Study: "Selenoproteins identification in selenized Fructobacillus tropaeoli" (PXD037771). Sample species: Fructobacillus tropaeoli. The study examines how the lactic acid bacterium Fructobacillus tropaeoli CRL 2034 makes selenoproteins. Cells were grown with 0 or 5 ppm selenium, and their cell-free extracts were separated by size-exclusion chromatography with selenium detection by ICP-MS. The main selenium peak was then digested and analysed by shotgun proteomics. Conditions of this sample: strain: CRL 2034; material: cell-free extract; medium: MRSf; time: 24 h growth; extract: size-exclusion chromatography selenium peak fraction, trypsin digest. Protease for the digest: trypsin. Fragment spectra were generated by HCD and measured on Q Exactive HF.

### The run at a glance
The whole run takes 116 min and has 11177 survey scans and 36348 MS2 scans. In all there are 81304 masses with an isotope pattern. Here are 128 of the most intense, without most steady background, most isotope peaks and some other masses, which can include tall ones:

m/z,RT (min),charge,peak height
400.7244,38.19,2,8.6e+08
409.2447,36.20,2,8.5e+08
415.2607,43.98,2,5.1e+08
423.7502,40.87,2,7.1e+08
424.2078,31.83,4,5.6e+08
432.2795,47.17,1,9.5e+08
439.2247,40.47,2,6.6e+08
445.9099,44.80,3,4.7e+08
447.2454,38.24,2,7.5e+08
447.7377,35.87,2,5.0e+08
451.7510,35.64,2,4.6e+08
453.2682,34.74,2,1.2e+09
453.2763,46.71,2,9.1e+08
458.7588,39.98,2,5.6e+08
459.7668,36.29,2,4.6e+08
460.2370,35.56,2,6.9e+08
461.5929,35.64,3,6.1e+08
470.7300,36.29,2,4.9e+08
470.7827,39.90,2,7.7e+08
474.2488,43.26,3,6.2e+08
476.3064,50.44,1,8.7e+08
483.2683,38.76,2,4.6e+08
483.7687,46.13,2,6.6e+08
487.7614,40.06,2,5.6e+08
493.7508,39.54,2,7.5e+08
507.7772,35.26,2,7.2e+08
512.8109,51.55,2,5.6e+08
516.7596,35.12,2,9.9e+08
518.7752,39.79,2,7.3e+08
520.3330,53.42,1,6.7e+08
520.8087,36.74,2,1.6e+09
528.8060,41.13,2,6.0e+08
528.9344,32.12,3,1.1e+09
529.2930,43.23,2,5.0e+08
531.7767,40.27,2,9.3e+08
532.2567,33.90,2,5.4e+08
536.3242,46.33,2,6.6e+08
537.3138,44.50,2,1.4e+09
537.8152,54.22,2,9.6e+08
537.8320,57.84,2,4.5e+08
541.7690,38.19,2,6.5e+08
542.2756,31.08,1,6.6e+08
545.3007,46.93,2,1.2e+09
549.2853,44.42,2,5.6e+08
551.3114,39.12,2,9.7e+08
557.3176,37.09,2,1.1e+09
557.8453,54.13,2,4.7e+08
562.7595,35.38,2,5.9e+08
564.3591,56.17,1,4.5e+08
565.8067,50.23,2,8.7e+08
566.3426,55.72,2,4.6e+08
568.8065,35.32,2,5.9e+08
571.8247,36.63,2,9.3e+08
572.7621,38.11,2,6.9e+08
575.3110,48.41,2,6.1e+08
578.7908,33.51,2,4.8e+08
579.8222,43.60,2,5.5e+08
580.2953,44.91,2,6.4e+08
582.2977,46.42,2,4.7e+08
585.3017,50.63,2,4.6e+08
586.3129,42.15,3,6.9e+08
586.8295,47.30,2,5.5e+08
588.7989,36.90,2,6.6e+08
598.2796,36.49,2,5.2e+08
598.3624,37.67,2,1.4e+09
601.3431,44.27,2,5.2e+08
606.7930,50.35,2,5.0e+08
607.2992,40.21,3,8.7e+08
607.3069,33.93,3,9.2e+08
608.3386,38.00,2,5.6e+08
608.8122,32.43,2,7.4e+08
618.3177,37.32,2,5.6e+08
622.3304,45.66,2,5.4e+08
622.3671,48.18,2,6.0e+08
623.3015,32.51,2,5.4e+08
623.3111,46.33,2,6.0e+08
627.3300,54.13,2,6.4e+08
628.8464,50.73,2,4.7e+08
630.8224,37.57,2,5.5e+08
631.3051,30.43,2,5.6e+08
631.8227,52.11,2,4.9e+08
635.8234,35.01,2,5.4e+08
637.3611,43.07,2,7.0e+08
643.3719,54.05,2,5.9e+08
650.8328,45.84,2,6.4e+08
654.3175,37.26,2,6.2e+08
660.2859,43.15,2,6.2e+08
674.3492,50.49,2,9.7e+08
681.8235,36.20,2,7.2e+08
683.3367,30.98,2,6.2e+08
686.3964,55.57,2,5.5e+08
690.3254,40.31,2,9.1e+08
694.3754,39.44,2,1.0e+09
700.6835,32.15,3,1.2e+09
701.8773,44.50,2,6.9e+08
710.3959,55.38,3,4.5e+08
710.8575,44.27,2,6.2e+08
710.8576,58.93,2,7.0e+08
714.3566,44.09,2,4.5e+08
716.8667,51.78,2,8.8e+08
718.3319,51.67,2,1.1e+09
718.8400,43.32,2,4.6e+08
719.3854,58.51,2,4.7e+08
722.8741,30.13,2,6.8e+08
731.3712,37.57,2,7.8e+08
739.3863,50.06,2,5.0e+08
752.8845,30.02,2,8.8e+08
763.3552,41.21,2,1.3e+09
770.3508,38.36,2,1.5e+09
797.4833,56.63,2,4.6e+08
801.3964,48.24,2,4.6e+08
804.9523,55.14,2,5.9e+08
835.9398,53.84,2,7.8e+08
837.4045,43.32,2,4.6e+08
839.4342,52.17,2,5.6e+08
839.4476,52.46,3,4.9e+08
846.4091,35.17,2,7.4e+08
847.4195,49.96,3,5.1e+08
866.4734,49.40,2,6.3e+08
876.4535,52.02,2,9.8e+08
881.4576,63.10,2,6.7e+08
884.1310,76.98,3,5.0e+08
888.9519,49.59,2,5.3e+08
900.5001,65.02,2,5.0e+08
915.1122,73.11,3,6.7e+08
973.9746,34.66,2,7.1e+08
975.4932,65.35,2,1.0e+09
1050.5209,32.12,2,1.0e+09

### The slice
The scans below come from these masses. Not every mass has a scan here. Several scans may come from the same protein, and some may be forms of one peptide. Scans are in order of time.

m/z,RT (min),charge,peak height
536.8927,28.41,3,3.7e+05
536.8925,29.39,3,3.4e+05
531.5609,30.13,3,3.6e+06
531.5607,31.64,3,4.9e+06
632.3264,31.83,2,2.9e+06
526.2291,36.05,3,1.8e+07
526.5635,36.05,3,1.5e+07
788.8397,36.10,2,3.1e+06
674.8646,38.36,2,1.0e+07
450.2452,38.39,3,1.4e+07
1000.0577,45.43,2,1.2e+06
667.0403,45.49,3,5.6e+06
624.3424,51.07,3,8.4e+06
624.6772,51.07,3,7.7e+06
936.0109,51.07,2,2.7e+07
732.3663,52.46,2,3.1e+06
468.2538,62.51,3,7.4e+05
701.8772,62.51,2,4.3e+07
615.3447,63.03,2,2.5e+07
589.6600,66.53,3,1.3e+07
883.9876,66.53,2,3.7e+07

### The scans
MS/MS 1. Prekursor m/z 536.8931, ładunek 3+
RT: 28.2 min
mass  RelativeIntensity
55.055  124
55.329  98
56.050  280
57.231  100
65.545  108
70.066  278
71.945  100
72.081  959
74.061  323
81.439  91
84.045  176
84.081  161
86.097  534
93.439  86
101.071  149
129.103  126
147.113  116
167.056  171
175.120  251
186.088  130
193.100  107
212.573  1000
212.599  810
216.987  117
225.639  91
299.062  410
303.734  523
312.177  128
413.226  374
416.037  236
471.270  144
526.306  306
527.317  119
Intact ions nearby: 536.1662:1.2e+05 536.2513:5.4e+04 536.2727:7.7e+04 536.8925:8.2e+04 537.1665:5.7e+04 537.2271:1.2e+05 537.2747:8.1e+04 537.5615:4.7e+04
Ion assignments: V immonium (72.08), L/I immonium (86.10), y(3) (413.23), T immonium (74.06), y(4) (526.31), y(1) (175.12), E-H2O immonium (84.05), y(2) (312.18)
First choice: M(+15.99)NM(+15.99)DDEDTVITHR
Probability: 0.90

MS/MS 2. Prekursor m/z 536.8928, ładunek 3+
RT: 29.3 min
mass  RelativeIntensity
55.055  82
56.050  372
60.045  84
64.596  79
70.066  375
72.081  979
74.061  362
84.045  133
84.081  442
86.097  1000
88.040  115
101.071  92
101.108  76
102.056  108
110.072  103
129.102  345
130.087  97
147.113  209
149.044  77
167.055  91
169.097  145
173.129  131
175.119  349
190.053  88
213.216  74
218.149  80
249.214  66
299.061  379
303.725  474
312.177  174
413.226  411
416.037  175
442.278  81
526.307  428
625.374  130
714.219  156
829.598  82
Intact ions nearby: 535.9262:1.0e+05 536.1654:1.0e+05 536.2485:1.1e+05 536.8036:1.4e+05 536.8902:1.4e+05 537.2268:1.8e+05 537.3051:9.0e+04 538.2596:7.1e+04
The same precursor as scan 1. Shared peaks include scan 1's y(1), y(2), y(3) and y(4).
Ion assignments: L/I immonium (86.10), V immonium (72.08), y(4) (526.31), y(3) (413.23), T immonium (74.06), y(1) (175.12), y(2) (312.18), E-H2O immonium (84.05), y(5) (625.37), D immonium (88.04), E immonium (102.06), H immonium (110.07)
First choice: M(+15.99)NM(+15.99)DDEDTVITHR
Probability: 0.90

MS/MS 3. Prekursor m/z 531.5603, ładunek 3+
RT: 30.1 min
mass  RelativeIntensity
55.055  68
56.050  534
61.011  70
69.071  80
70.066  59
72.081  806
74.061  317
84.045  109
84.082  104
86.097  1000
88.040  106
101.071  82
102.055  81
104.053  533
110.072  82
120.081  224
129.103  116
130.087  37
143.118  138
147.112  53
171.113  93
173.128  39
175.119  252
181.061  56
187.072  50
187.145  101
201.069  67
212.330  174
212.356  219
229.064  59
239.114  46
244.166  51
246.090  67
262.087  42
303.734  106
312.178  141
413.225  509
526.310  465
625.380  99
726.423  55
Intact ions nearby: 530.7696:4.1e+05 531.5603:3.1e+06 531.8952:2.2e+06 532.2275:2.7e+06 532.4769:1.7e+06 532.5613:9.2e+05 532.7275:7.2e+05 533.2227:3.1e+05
Relative to scan 2, the neutral mass is about 16.00 Da lighter. The peaks in common include that scan's y(1), y(2), y(3), y(4) and y(5).
Ion assignments: L/I immonium (86.10), V immonium (72.08), M immonium (104.05), y(3) (413.23), y(4) (526.31), T immonium (74.06), y(1) (175.12), y(2) (312.18), E-H2O immonium (84.05), D immonium (88.04), y(5) (625.38), H immonium (110.07), E immonium (102.06), b(2) (246.09), b(2)-NH3 (229.06), y(6) (726.42), int. TH (239.11), int. NM(+15.99) (262.09)
First choice: MNM(+15.99)DDEDTVITHR
Probability: 0.95
Alternatives: M(+15.99)NMDDEDTVITHR 0.05
Same sequence; the site is what is uncertain.

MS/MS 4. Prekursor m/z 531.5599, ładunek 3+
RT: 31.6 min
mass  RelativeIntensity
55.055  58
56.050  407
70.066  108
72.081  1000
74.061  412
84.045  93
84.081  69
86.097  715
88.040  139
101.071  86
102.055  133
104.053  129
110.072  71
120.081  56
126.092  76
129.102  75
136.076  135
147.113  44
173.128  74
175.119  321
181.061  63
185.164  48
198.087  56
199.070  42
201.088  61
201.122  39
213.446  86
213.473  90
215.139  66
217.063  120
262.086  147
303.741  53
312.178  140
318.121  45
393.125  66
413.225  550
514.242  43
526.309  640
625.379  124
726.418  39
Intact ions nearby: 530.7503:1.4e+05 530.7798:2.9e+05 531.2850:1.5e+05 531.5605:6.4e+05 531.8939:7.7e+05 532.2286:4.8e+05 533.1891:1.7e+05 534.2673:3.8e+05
Same precursor as scan 3. A modification may sit on another residue here, which would move the fragments between the two sites. The peaks in common include scan 3's y(1), y(2), y(3), y(4) and y(5).
Ion assignments: V immonium (72.08), L/I immonium (86.10), y(4) (526.31), y(3) (413.23), T immonium (74.06), y(1) (175.12), b(2) (262.09), y(2) (312.18), D immonium (88.04), E immonium (102.06), M immonium (104.05), y(5) (625.38), E-H2O immonium (84.05), int. TV-CO (173.13), H immonium (110.07), b(3) (393.13), int. IT (215.14), b(2)-CH4SO (198.09), int. TV (201.12)
First choice: M(+15.99)NMDDEDTVITHR
Probability: 0.95

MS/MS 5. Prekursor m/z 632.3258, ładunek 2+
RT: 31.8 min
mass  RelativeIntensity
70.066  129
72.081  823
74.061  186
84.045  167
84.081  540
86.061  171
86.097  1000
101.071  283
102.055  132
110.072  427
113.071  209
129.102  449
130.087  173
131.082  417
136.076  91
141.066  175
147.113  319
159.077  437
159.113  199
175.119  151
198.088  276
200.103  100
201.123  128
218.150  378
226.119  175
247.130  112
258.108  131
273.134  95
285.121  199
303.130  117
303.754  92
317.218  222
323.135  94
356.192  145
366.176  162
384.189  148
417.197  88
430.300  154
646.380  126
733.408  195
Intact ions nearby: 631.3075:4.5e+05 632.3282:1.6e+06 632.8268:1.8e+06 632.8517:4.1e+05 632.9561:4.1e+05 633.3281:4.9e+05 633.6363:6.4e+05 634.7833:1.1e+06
Ion assignments: L/I immonium (86.10), V immonium (72.08), K-NH3 immonium (84.08), y(1)-H2O (129.10), b(2) (159.08), a(2) (131.08), y(2) (218.15), y(1) (147.11), b(3)-H2O (198.09), y(3) (317.22), b(4)-H2O (285.12), y(7) (733.41), T immonium (74.06), b(2)-H2O (141.07), y(1)-NH3 (130.09), E-H2O immonium (84.05), y(4) (430.30), b(5)-H2O (384.19), E immonium (102.06), y(2)-NH3 (201.12), y(6) (646.38), b(4) (303.13), int. SSEL (417.20)
First choice: GTGSVESSELVAK
Probability: 0.99

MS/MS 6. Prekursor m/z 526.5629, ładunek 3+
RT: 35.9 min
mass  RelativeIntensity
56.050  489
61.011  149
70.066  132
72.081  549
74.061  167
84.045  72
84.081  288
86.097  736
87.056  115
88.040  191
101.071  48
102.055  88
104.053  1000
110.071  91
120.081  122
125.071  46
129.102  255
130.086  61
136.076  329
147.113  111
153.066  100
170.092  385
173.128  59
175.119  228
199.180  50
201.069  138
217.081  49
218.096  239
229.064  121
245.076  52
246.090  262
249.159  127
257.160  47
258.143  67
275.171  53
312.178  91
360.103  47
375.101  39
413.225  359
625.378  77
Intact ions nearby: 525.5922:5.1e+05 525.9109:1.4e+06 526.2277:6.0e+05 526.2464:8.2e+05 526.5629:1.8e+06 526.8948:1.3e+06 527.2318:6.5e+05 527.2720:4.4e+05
Ion assignments: M immonium (104.05), L/I immonium (86.10), V immonium (72.08), y(3) (413.23), b(2) (246.09), a(2) (218.10), y(1) (175.12), D immonium (88.04), T immonium (74.06), b(2)-NH3 (229.06), N immonium (87.06), y(2) (312.18), H immonium (110.07), E immonium (102.06), y(5) (625.38), E-H2O immonium (84.05), int. DE (245.08), int. DT (217.08), b(3)-NH3 (360.10)
First choice: MNMDDEDTVITHR picked at isotope +1
Probability: 0.75

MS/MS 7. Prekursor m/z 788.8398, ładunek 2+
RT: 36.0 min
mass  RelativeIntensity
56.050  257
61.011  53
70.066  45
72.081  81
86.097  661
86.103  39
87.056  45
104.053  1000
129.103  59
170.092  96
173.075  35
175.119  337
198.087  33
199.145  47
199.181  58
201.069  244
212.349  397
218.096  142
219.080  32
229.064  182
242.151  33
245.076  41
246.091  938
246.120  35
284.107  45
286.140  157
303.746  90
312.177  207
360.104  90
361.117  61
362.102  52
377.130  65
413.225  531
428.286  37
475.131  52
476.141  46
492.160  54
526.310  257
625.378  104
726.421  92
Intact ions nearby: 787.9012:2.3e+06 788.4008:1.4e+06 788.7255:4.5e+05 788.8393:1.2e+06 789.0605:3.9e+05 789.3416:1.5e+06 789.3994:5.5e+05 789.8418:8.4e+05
Compared with scan 4, this peptide measures about 15.99 Da lighter. Shared peaks include that scan's y(1), y(2), y(3), y(4) and y(5). Moved by the same mass: that scan's b(2) to 246.09, b(3) to 377.13.
Ion assignments: M immonium (104.05), b(2) (246.09), L/I immonium (86.10), y(3) (413.23), y(1) (175.12), y(4) (526.31), y(2) (312.18), b(2)-NH3 (229.06), a(2) (218.10), y(5) (625.38), y(6) (726.42), b(3)-NH3 (360.10), V immonium (72.08), b(3) (377.13), int. NMD (361.12), b(4) (492.16), int. MDD (362.10), b(4)-NH3 (475.13), int. NMDD (476.14), N immonium (87.06), int. DE (245.08)
First choice: MNMDDEDTVITHR
Probability: 0.99

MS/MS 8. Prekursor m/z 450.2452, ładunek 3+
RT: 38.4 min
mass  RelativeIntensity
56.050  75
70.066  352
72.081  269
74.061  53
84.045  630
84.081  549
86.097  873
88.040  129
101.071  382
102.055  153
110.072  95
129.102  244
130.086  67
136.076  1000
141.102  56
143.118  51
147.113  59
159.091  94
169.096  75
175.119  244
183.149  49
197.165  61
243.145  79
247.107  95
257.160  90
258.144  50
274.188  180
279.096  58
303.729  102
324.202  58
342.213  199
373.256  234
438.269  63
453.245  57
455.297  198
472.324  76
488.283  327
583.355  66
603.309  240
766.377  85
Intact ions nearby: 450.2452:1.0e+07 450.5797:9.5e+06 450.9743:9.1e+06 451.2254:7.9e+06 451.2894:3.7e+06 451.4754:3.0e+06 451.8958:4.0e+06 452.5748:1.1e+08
Ion assignments: Y immonium (136.08), L/I immonium (86.10), Q-NH3 immonium (84.05), K-NH3 immonium (84.08), Q immonium (101.07), y(4) (488.28), V immonium (72.08), y(1) (175.12), y(5) (603.31), y(3) (373.26), b(3) (342.21), b(4) (455.30), y(2) (274.19), D immonium (88.04), y(2)-NH3 (257.16), y(6) (766.38), b(2) (243.15), b(5) (583.36), b(4)-NH3 (438.27), b(3)-H2O (324.20), int. YD (279.10)
First choice: KNVLQYDDVVR
Probability: 0.99

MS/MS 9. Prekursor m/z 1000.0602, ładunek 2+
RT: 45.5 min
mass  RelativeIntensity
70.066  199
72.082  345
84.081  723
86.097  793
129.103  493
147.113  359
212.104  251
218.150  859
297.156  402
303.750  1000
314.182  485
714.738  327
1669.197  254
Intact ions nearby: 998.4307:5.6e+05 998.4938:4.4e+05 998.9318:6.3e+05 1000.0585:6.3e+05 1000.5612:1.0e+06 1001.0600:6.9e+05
Ion assignments: y(2) (218.15), L/I immonium (86.10), K-NH3 immonium (84.08), y(1)-H2O (129.10), b(3) (314.18), b(3)-NH3 (297.16), y(1) (147.11), V immonium (72.08), P immonium (70.07)
First choice: KGQPVLLGTGSVESSELVAK
Probability: 0.60

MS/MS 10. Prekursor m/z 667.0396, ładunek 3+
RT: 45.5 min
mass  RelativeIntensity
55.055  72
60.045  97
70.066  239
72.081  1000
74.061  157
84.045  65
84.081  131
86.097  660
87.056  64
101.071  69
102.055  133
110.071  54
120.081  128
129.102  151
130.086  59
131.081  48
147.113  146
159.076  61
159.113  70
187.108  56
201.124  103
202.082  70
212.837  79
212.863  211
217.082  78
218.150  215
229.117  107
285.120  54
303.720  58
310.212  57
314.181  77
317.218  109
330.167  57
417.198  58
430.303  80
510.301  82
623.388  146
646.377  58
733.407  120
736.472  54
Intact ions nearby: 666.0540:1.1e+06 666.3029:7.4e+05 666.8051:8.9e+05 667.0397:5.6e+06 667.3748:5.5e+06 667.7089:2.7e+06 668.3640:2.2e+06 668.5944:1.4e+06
Compared with scan 5, this peptide measures about 735.46 Da heavier. Shared peaks include that scan's y(1), y(2), y(3), y(4), y(6) and y(7).
Ion assignments: V immonium (72.08), L/I immonium (86.10), P immonium (70.07), y(2) (218.15), y(1)^2+ (74.06), y(1)-H2O (129.10), b(6) (623.39), y(1) (147.11), E immonium (102.06), K-NH3 immonium (84.08), y(7) (733.41), y(3) (317.22), int. VE (229.12), y(2)-NH3 (201.12), S immonium (60.05), b(5) (510.30), y(4) (430.30), int. ES (217.08), b(3) (314.18), y(3)^2+ (159.11), Q immonium (101.07), E-H2O immonium (84.05), int. GT (159.08), y(1)-NH3 (130.09), int. SSEL (417.20), y(6) (646.38), int. PVL (310.21), int. SEL (330.17), int. SV (187.11), b(7) (736.47), int. GT-CO (131.08)
First choice: KGQPVLLGTGSVESSELVAK
Probability: 0.99

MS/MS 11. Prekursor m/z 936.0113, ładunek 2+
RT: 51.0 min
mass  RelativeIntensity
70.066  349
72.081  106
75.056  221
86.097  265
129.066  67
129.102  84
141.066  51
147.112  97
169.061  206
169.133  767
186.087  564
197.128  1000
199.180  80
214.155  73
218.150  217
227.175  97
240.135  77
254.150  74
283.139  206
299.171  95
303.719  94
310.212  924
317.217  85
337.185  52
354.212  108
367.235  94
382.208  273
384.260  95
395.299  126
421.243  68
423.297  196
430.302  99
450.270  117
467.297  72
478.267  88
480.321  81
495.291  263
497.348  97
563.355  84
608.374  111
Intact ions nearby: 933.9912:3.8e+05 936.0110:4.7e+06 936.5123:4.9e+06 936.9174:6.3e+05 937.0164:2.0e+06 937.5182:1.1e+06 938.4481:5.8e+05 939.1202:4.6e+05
Relative to scan 10, this peptide measures about 128.09 Da lighter. Recurring here: scan 10's y(1), y(2), y(3) and y(4). Moved by the same mass: scan 10's b(3) to 186.09 (b(2) here), b(5) to 382.21 (b(4) here), b(6) to 495.29 (b(5) here), b(7) to 608.37 (b(6) here).
Ion assignments: int. PVL (310.21), b(2) (186.09), P immonium (70.07), b(4) (382.21), L/I immonium (86.10), b(5) (495.29), y(2) (218.15), b(3) (283.14), b(2)-NH3 (169.06), int. PVLL (423.30), b(6) (608.37), a(4) (354.21), V immonium (72.08), y(4) (430.30), y(1) (147.11), b(5)-NH3 (478.27), y(3) (317.22), y(1)-H2O (129.10), int. PVLLG (480.32), a(5) (467.30)
First choice: GQPVLLGTGSVESSELVAK
Probability: 0.99

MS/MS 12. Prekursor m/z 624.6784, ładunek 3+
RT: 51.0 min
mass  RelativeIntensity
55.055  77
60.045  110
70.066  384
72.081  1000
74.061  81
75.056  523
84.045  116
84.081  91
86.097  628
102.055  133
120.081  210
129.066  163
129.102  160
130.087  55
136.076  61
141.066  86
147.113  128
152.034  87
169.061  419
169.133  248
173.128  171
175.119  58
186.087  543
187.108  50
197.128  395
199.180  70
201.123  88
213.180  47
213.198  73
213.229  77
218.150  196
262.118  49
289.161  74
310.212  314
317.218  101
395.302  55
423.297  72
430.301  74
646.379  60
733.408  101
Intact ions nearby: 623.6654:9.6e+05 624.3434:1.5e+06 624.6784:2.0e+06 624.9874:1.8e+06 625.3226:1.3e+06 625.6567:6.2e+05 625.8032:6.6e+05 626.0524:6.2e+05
Ion assignments: V immonium (72.08), L/I immonium (86.10), b(2) (186.09), b(2)-NH3 (169.06), int. PV (197.13), P immonium (70.07), int. PVL (310.21), int. PV-CO (169.13), y(2) (218.15), y(1)-H2O (129.10), E immonium (102.06), y(1) (147.11), E-H2O immonium (84.05), S immonium (60.05), y(3) (317.22), y(7) (733.41), K-NH3 immonium (84.08), y(2)-NH3 (201.12), y(1)^2+ (74.06), y(4) (430.30), int. PVLL (423.30), y(6) (646.38), y(1)-NH3 (130.09), int. SV (187.11)
First choice: GQPVLLGTGSVESSELVAK picked at isotope +1
Probability: 0.90

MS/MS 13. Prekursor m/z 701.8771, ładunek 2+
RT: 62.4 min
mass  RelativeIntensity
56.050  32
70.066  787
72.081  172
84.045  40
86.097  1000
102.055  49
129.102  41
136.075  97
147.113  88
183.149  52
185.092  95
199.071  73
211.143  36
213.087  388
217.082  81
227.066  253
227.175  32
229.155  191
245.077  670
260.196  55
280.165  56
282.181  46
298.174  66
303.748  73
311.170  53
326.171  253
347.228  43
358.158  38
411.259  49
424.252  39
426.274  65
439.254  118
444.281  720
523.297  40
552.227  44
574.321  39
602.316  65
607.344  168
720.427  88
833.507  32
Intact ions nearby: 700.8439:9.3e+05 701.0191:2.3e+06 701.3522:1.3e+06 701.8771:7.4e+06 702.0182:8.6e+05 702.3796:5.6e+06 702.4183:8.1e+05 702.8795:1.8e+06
Ion assignments: L/I immonium (86.10), P immonium (70.07), y(4) (444.28), b(2) (245.08), int. PD (213.09), b(2)-H2O (227.07), int. DLP (326.17), y(5) (607.34), int. LPDL (439.25), Y immonium (136.08), int. PS (185.09), y(6) (720.43), y(1) (147.11), a(2) (217.08), int. PSL (298.17), y(4)-H2O (426.27), int. PDLLY (602.32), int. PSL-H2O (280.17), y(2) (260.20), int. LP-CO (183.15), a(1) (102.06), b(5)-H2O (552.23), y(3) (347.23), y(1)-H2O (129.10), E-H2O immonium (84.05), y(9)^2+ (523.30), b(3) (358.16), int. LP (211.14), y(7) (833.51), int. LL (227.18)
First choice: EDLPDLLYPSLK
Probability: 0.99

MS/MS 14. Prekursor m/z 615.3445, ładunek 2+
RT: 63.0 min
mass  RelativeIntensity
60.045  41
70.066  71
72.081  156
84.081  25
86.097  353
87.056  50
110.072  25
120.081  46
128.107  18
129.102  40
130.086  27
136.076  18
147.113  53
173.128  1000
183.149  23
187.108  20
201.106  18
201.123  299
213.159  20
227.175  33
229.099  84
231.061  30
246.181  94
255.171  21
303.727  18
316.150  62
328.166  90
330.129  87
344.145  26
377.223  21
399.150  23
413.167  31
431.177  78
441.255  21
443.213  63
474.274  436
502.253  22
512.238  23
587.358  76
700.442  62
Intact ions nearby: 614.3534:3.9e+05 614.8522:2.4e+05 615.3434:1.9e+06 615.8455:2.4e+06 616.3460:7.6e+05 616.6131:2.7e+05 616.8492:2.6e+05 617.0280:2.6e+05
Ion assignments: a(2) (173.13), y(4) (474.27), L/I immonium (86.10), b(2) (201.12), V immonium (72.08), y(2) (246.18), int. PMV (328.17), int. DDV (330.13), int. PM (229.10), b(4) (431.18), y(5) (587.36), P immonium (70.07), int. LDDV (443.21), y(6) (700.44), b(3) (316.15), y(1) (147.11), a(1) (60.05), y(1)-H2O (129.10), int. LL (227.18), b(4)-H2O (413.17), int. DD (231.06), y(1)-NH3 (130.09), int. LDD (344.15), K-NH3 immonium (84.08), b(5)-H2O (512.24), int. LPMV (441.26), y(3) (377.22), int. VL (213.16), int. PM-CO (201.11)
First choice: SLDDVLLPMVK
Probability: 0.99

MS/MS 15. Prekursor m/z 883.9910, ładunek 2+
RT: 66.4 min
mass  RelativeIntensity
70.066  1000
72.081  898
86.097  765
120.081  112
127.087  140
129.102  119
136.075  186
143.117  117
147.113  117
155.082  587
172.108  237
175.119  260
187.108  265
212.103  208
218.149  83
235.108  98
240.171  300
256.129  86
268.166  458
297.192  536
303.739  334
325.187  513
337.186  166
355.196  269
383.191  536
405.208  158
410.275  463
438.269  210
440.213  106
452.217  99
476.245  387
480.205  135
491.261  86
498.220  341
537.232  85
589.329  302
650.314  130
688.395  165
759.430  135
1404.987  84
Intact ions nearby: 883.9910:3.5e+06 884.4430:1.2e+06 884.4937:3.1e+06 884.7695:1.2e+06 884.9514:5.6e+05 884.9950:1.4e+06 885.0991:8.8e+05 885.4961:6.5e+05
Ion assignments: P immonium (70.07), V immonium (72.08), L/I immonium (86.10), int. GP (155.08), a(4) (297.19), int. PGID (383.19), b(4) (325.19), a(5) (410.28), b(3) (268.17), y(4) (476.25), int. PGIDD (498.22), y(5) (589.33), a(3) (240.17), y(1) (175.12), b(5) (438.27), int. GPG (212.10), y(6) (688.40), y(3) (405.21), int. GP-CO (127.09), y(7) (759.43), b(7)-H2O (650.31), a(2) (143.12)
First choice: LGPGIDDLGGLAVIATER
Probability: 0.90

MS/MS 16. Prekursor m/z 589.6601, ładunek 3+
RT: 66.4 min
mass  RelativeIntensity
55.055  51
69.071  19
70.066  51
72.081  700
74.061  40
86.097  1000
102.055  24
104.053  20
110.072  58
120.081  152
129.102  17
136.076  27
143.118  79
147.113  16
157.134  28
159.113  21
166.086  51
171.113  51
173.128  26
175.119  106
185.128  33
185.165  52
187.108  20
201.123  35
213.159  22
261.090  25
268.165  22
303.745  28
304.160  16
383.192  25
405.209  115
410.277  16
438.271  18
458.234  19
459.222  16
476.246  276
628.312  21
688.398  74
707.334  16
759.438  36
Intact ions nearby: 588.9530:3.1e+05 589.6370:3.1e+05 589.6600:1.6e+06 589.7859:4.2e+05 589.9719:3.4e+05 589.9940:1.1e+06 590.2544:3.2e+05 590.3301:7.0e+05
The same neutral mass as scan 15, at another charge and at about the same time. Recurring here: scan 15's b(3), b(5), y(1), y(3), y(4), y(6) and y(7).
Ion assignments: L/I immonium (86.10), V immonium (72.08), y(4) (476.25), y(3) (405.21), y(1) (175.12), a(2) (143.12), y(6) (688.40), int. VI-CO (185.17), P immonium (70.07), b(2) (171.11), T immonium (74.06), y(7) (759.44), int. LA (185.13), int. LA-CO (157.13), int. PGID (383.19), E immonium (102.06), b(3) (268.17), int. VI (213.16), y(4)-H2O (458.23), b(5) (438.27), y(2) (304.16), a(5) (410.28), y(4)-NH3 (459.22)
First choice: LGPGIDDLGGLAVIATER
Probability: 0.99

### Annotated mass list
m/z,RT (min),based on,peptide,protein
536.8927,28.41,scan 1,M(+15.99)NM(+15.99)DDEDTVITHR,secA
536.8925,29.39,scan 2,M(+15.99)NM(+15.99)DDEDTVITHR,secA
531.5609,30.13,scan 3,MNM(+15.99)DDEDTVITHR (site uncertain),secA
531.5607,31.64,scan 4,M(+15.99)NMDDEDTVITHR,secA
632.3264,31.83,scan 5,GTGSVESSELVAK,secA
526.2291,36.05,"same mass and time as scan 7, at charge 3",MNMDDEDTVITHR,secA
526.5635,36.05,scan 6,MNMDDEDTVITHR picked at isotope +1 (uncertain),"secA, if the peptide is right"
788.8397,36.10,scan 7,MNMDDEDTVITHR,secA
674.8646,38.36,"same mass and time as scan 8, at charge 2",KNVLQYDDVVR,secA
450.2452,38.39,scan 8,KNVLQYDDVVR,secA
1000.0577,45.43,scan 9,KGQPVLLGTGSVESSELVAK (uncertain),"secA, if the peptide is right"
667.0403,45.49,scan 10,KGQPVLLGTGSVESSELVAK,secA
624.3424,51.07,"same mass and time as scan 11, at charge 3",GQPVLLGTGSVESSELVAK,secA
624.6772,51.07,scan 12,GQPVLLGTGSVESSELVAK picked at isotope +1,secA
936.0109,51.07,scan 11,GQPVLLGTGSVESSELVAK,secA
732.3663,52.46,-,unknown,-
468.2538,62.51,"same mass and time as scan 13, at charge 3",EDLPDLLYPSLK,secA
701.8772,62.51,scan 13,EDLPDLLYPSLK,secA
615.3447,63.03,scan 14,SLDDVLLPMVK,secA
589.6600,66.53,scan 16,LGPGIDDLGGLAVIATER,secA
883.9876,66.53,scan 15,LGPGIDDLGGLAVIATER,secA

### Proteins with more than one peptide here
- Scans 1, 2, 3, 4, 5, 7, 8, 10, 11, 12, 13, 14, 15 and 16: 8 peptides of Protein translocase subunit SecA (secA, A0ABM9MYS3). These scans cover residues 431-442, 458-477, 525-542, 591-603, 625-635 and 654-664 of its 817 residues. Scans 6 and 9 may belong here too.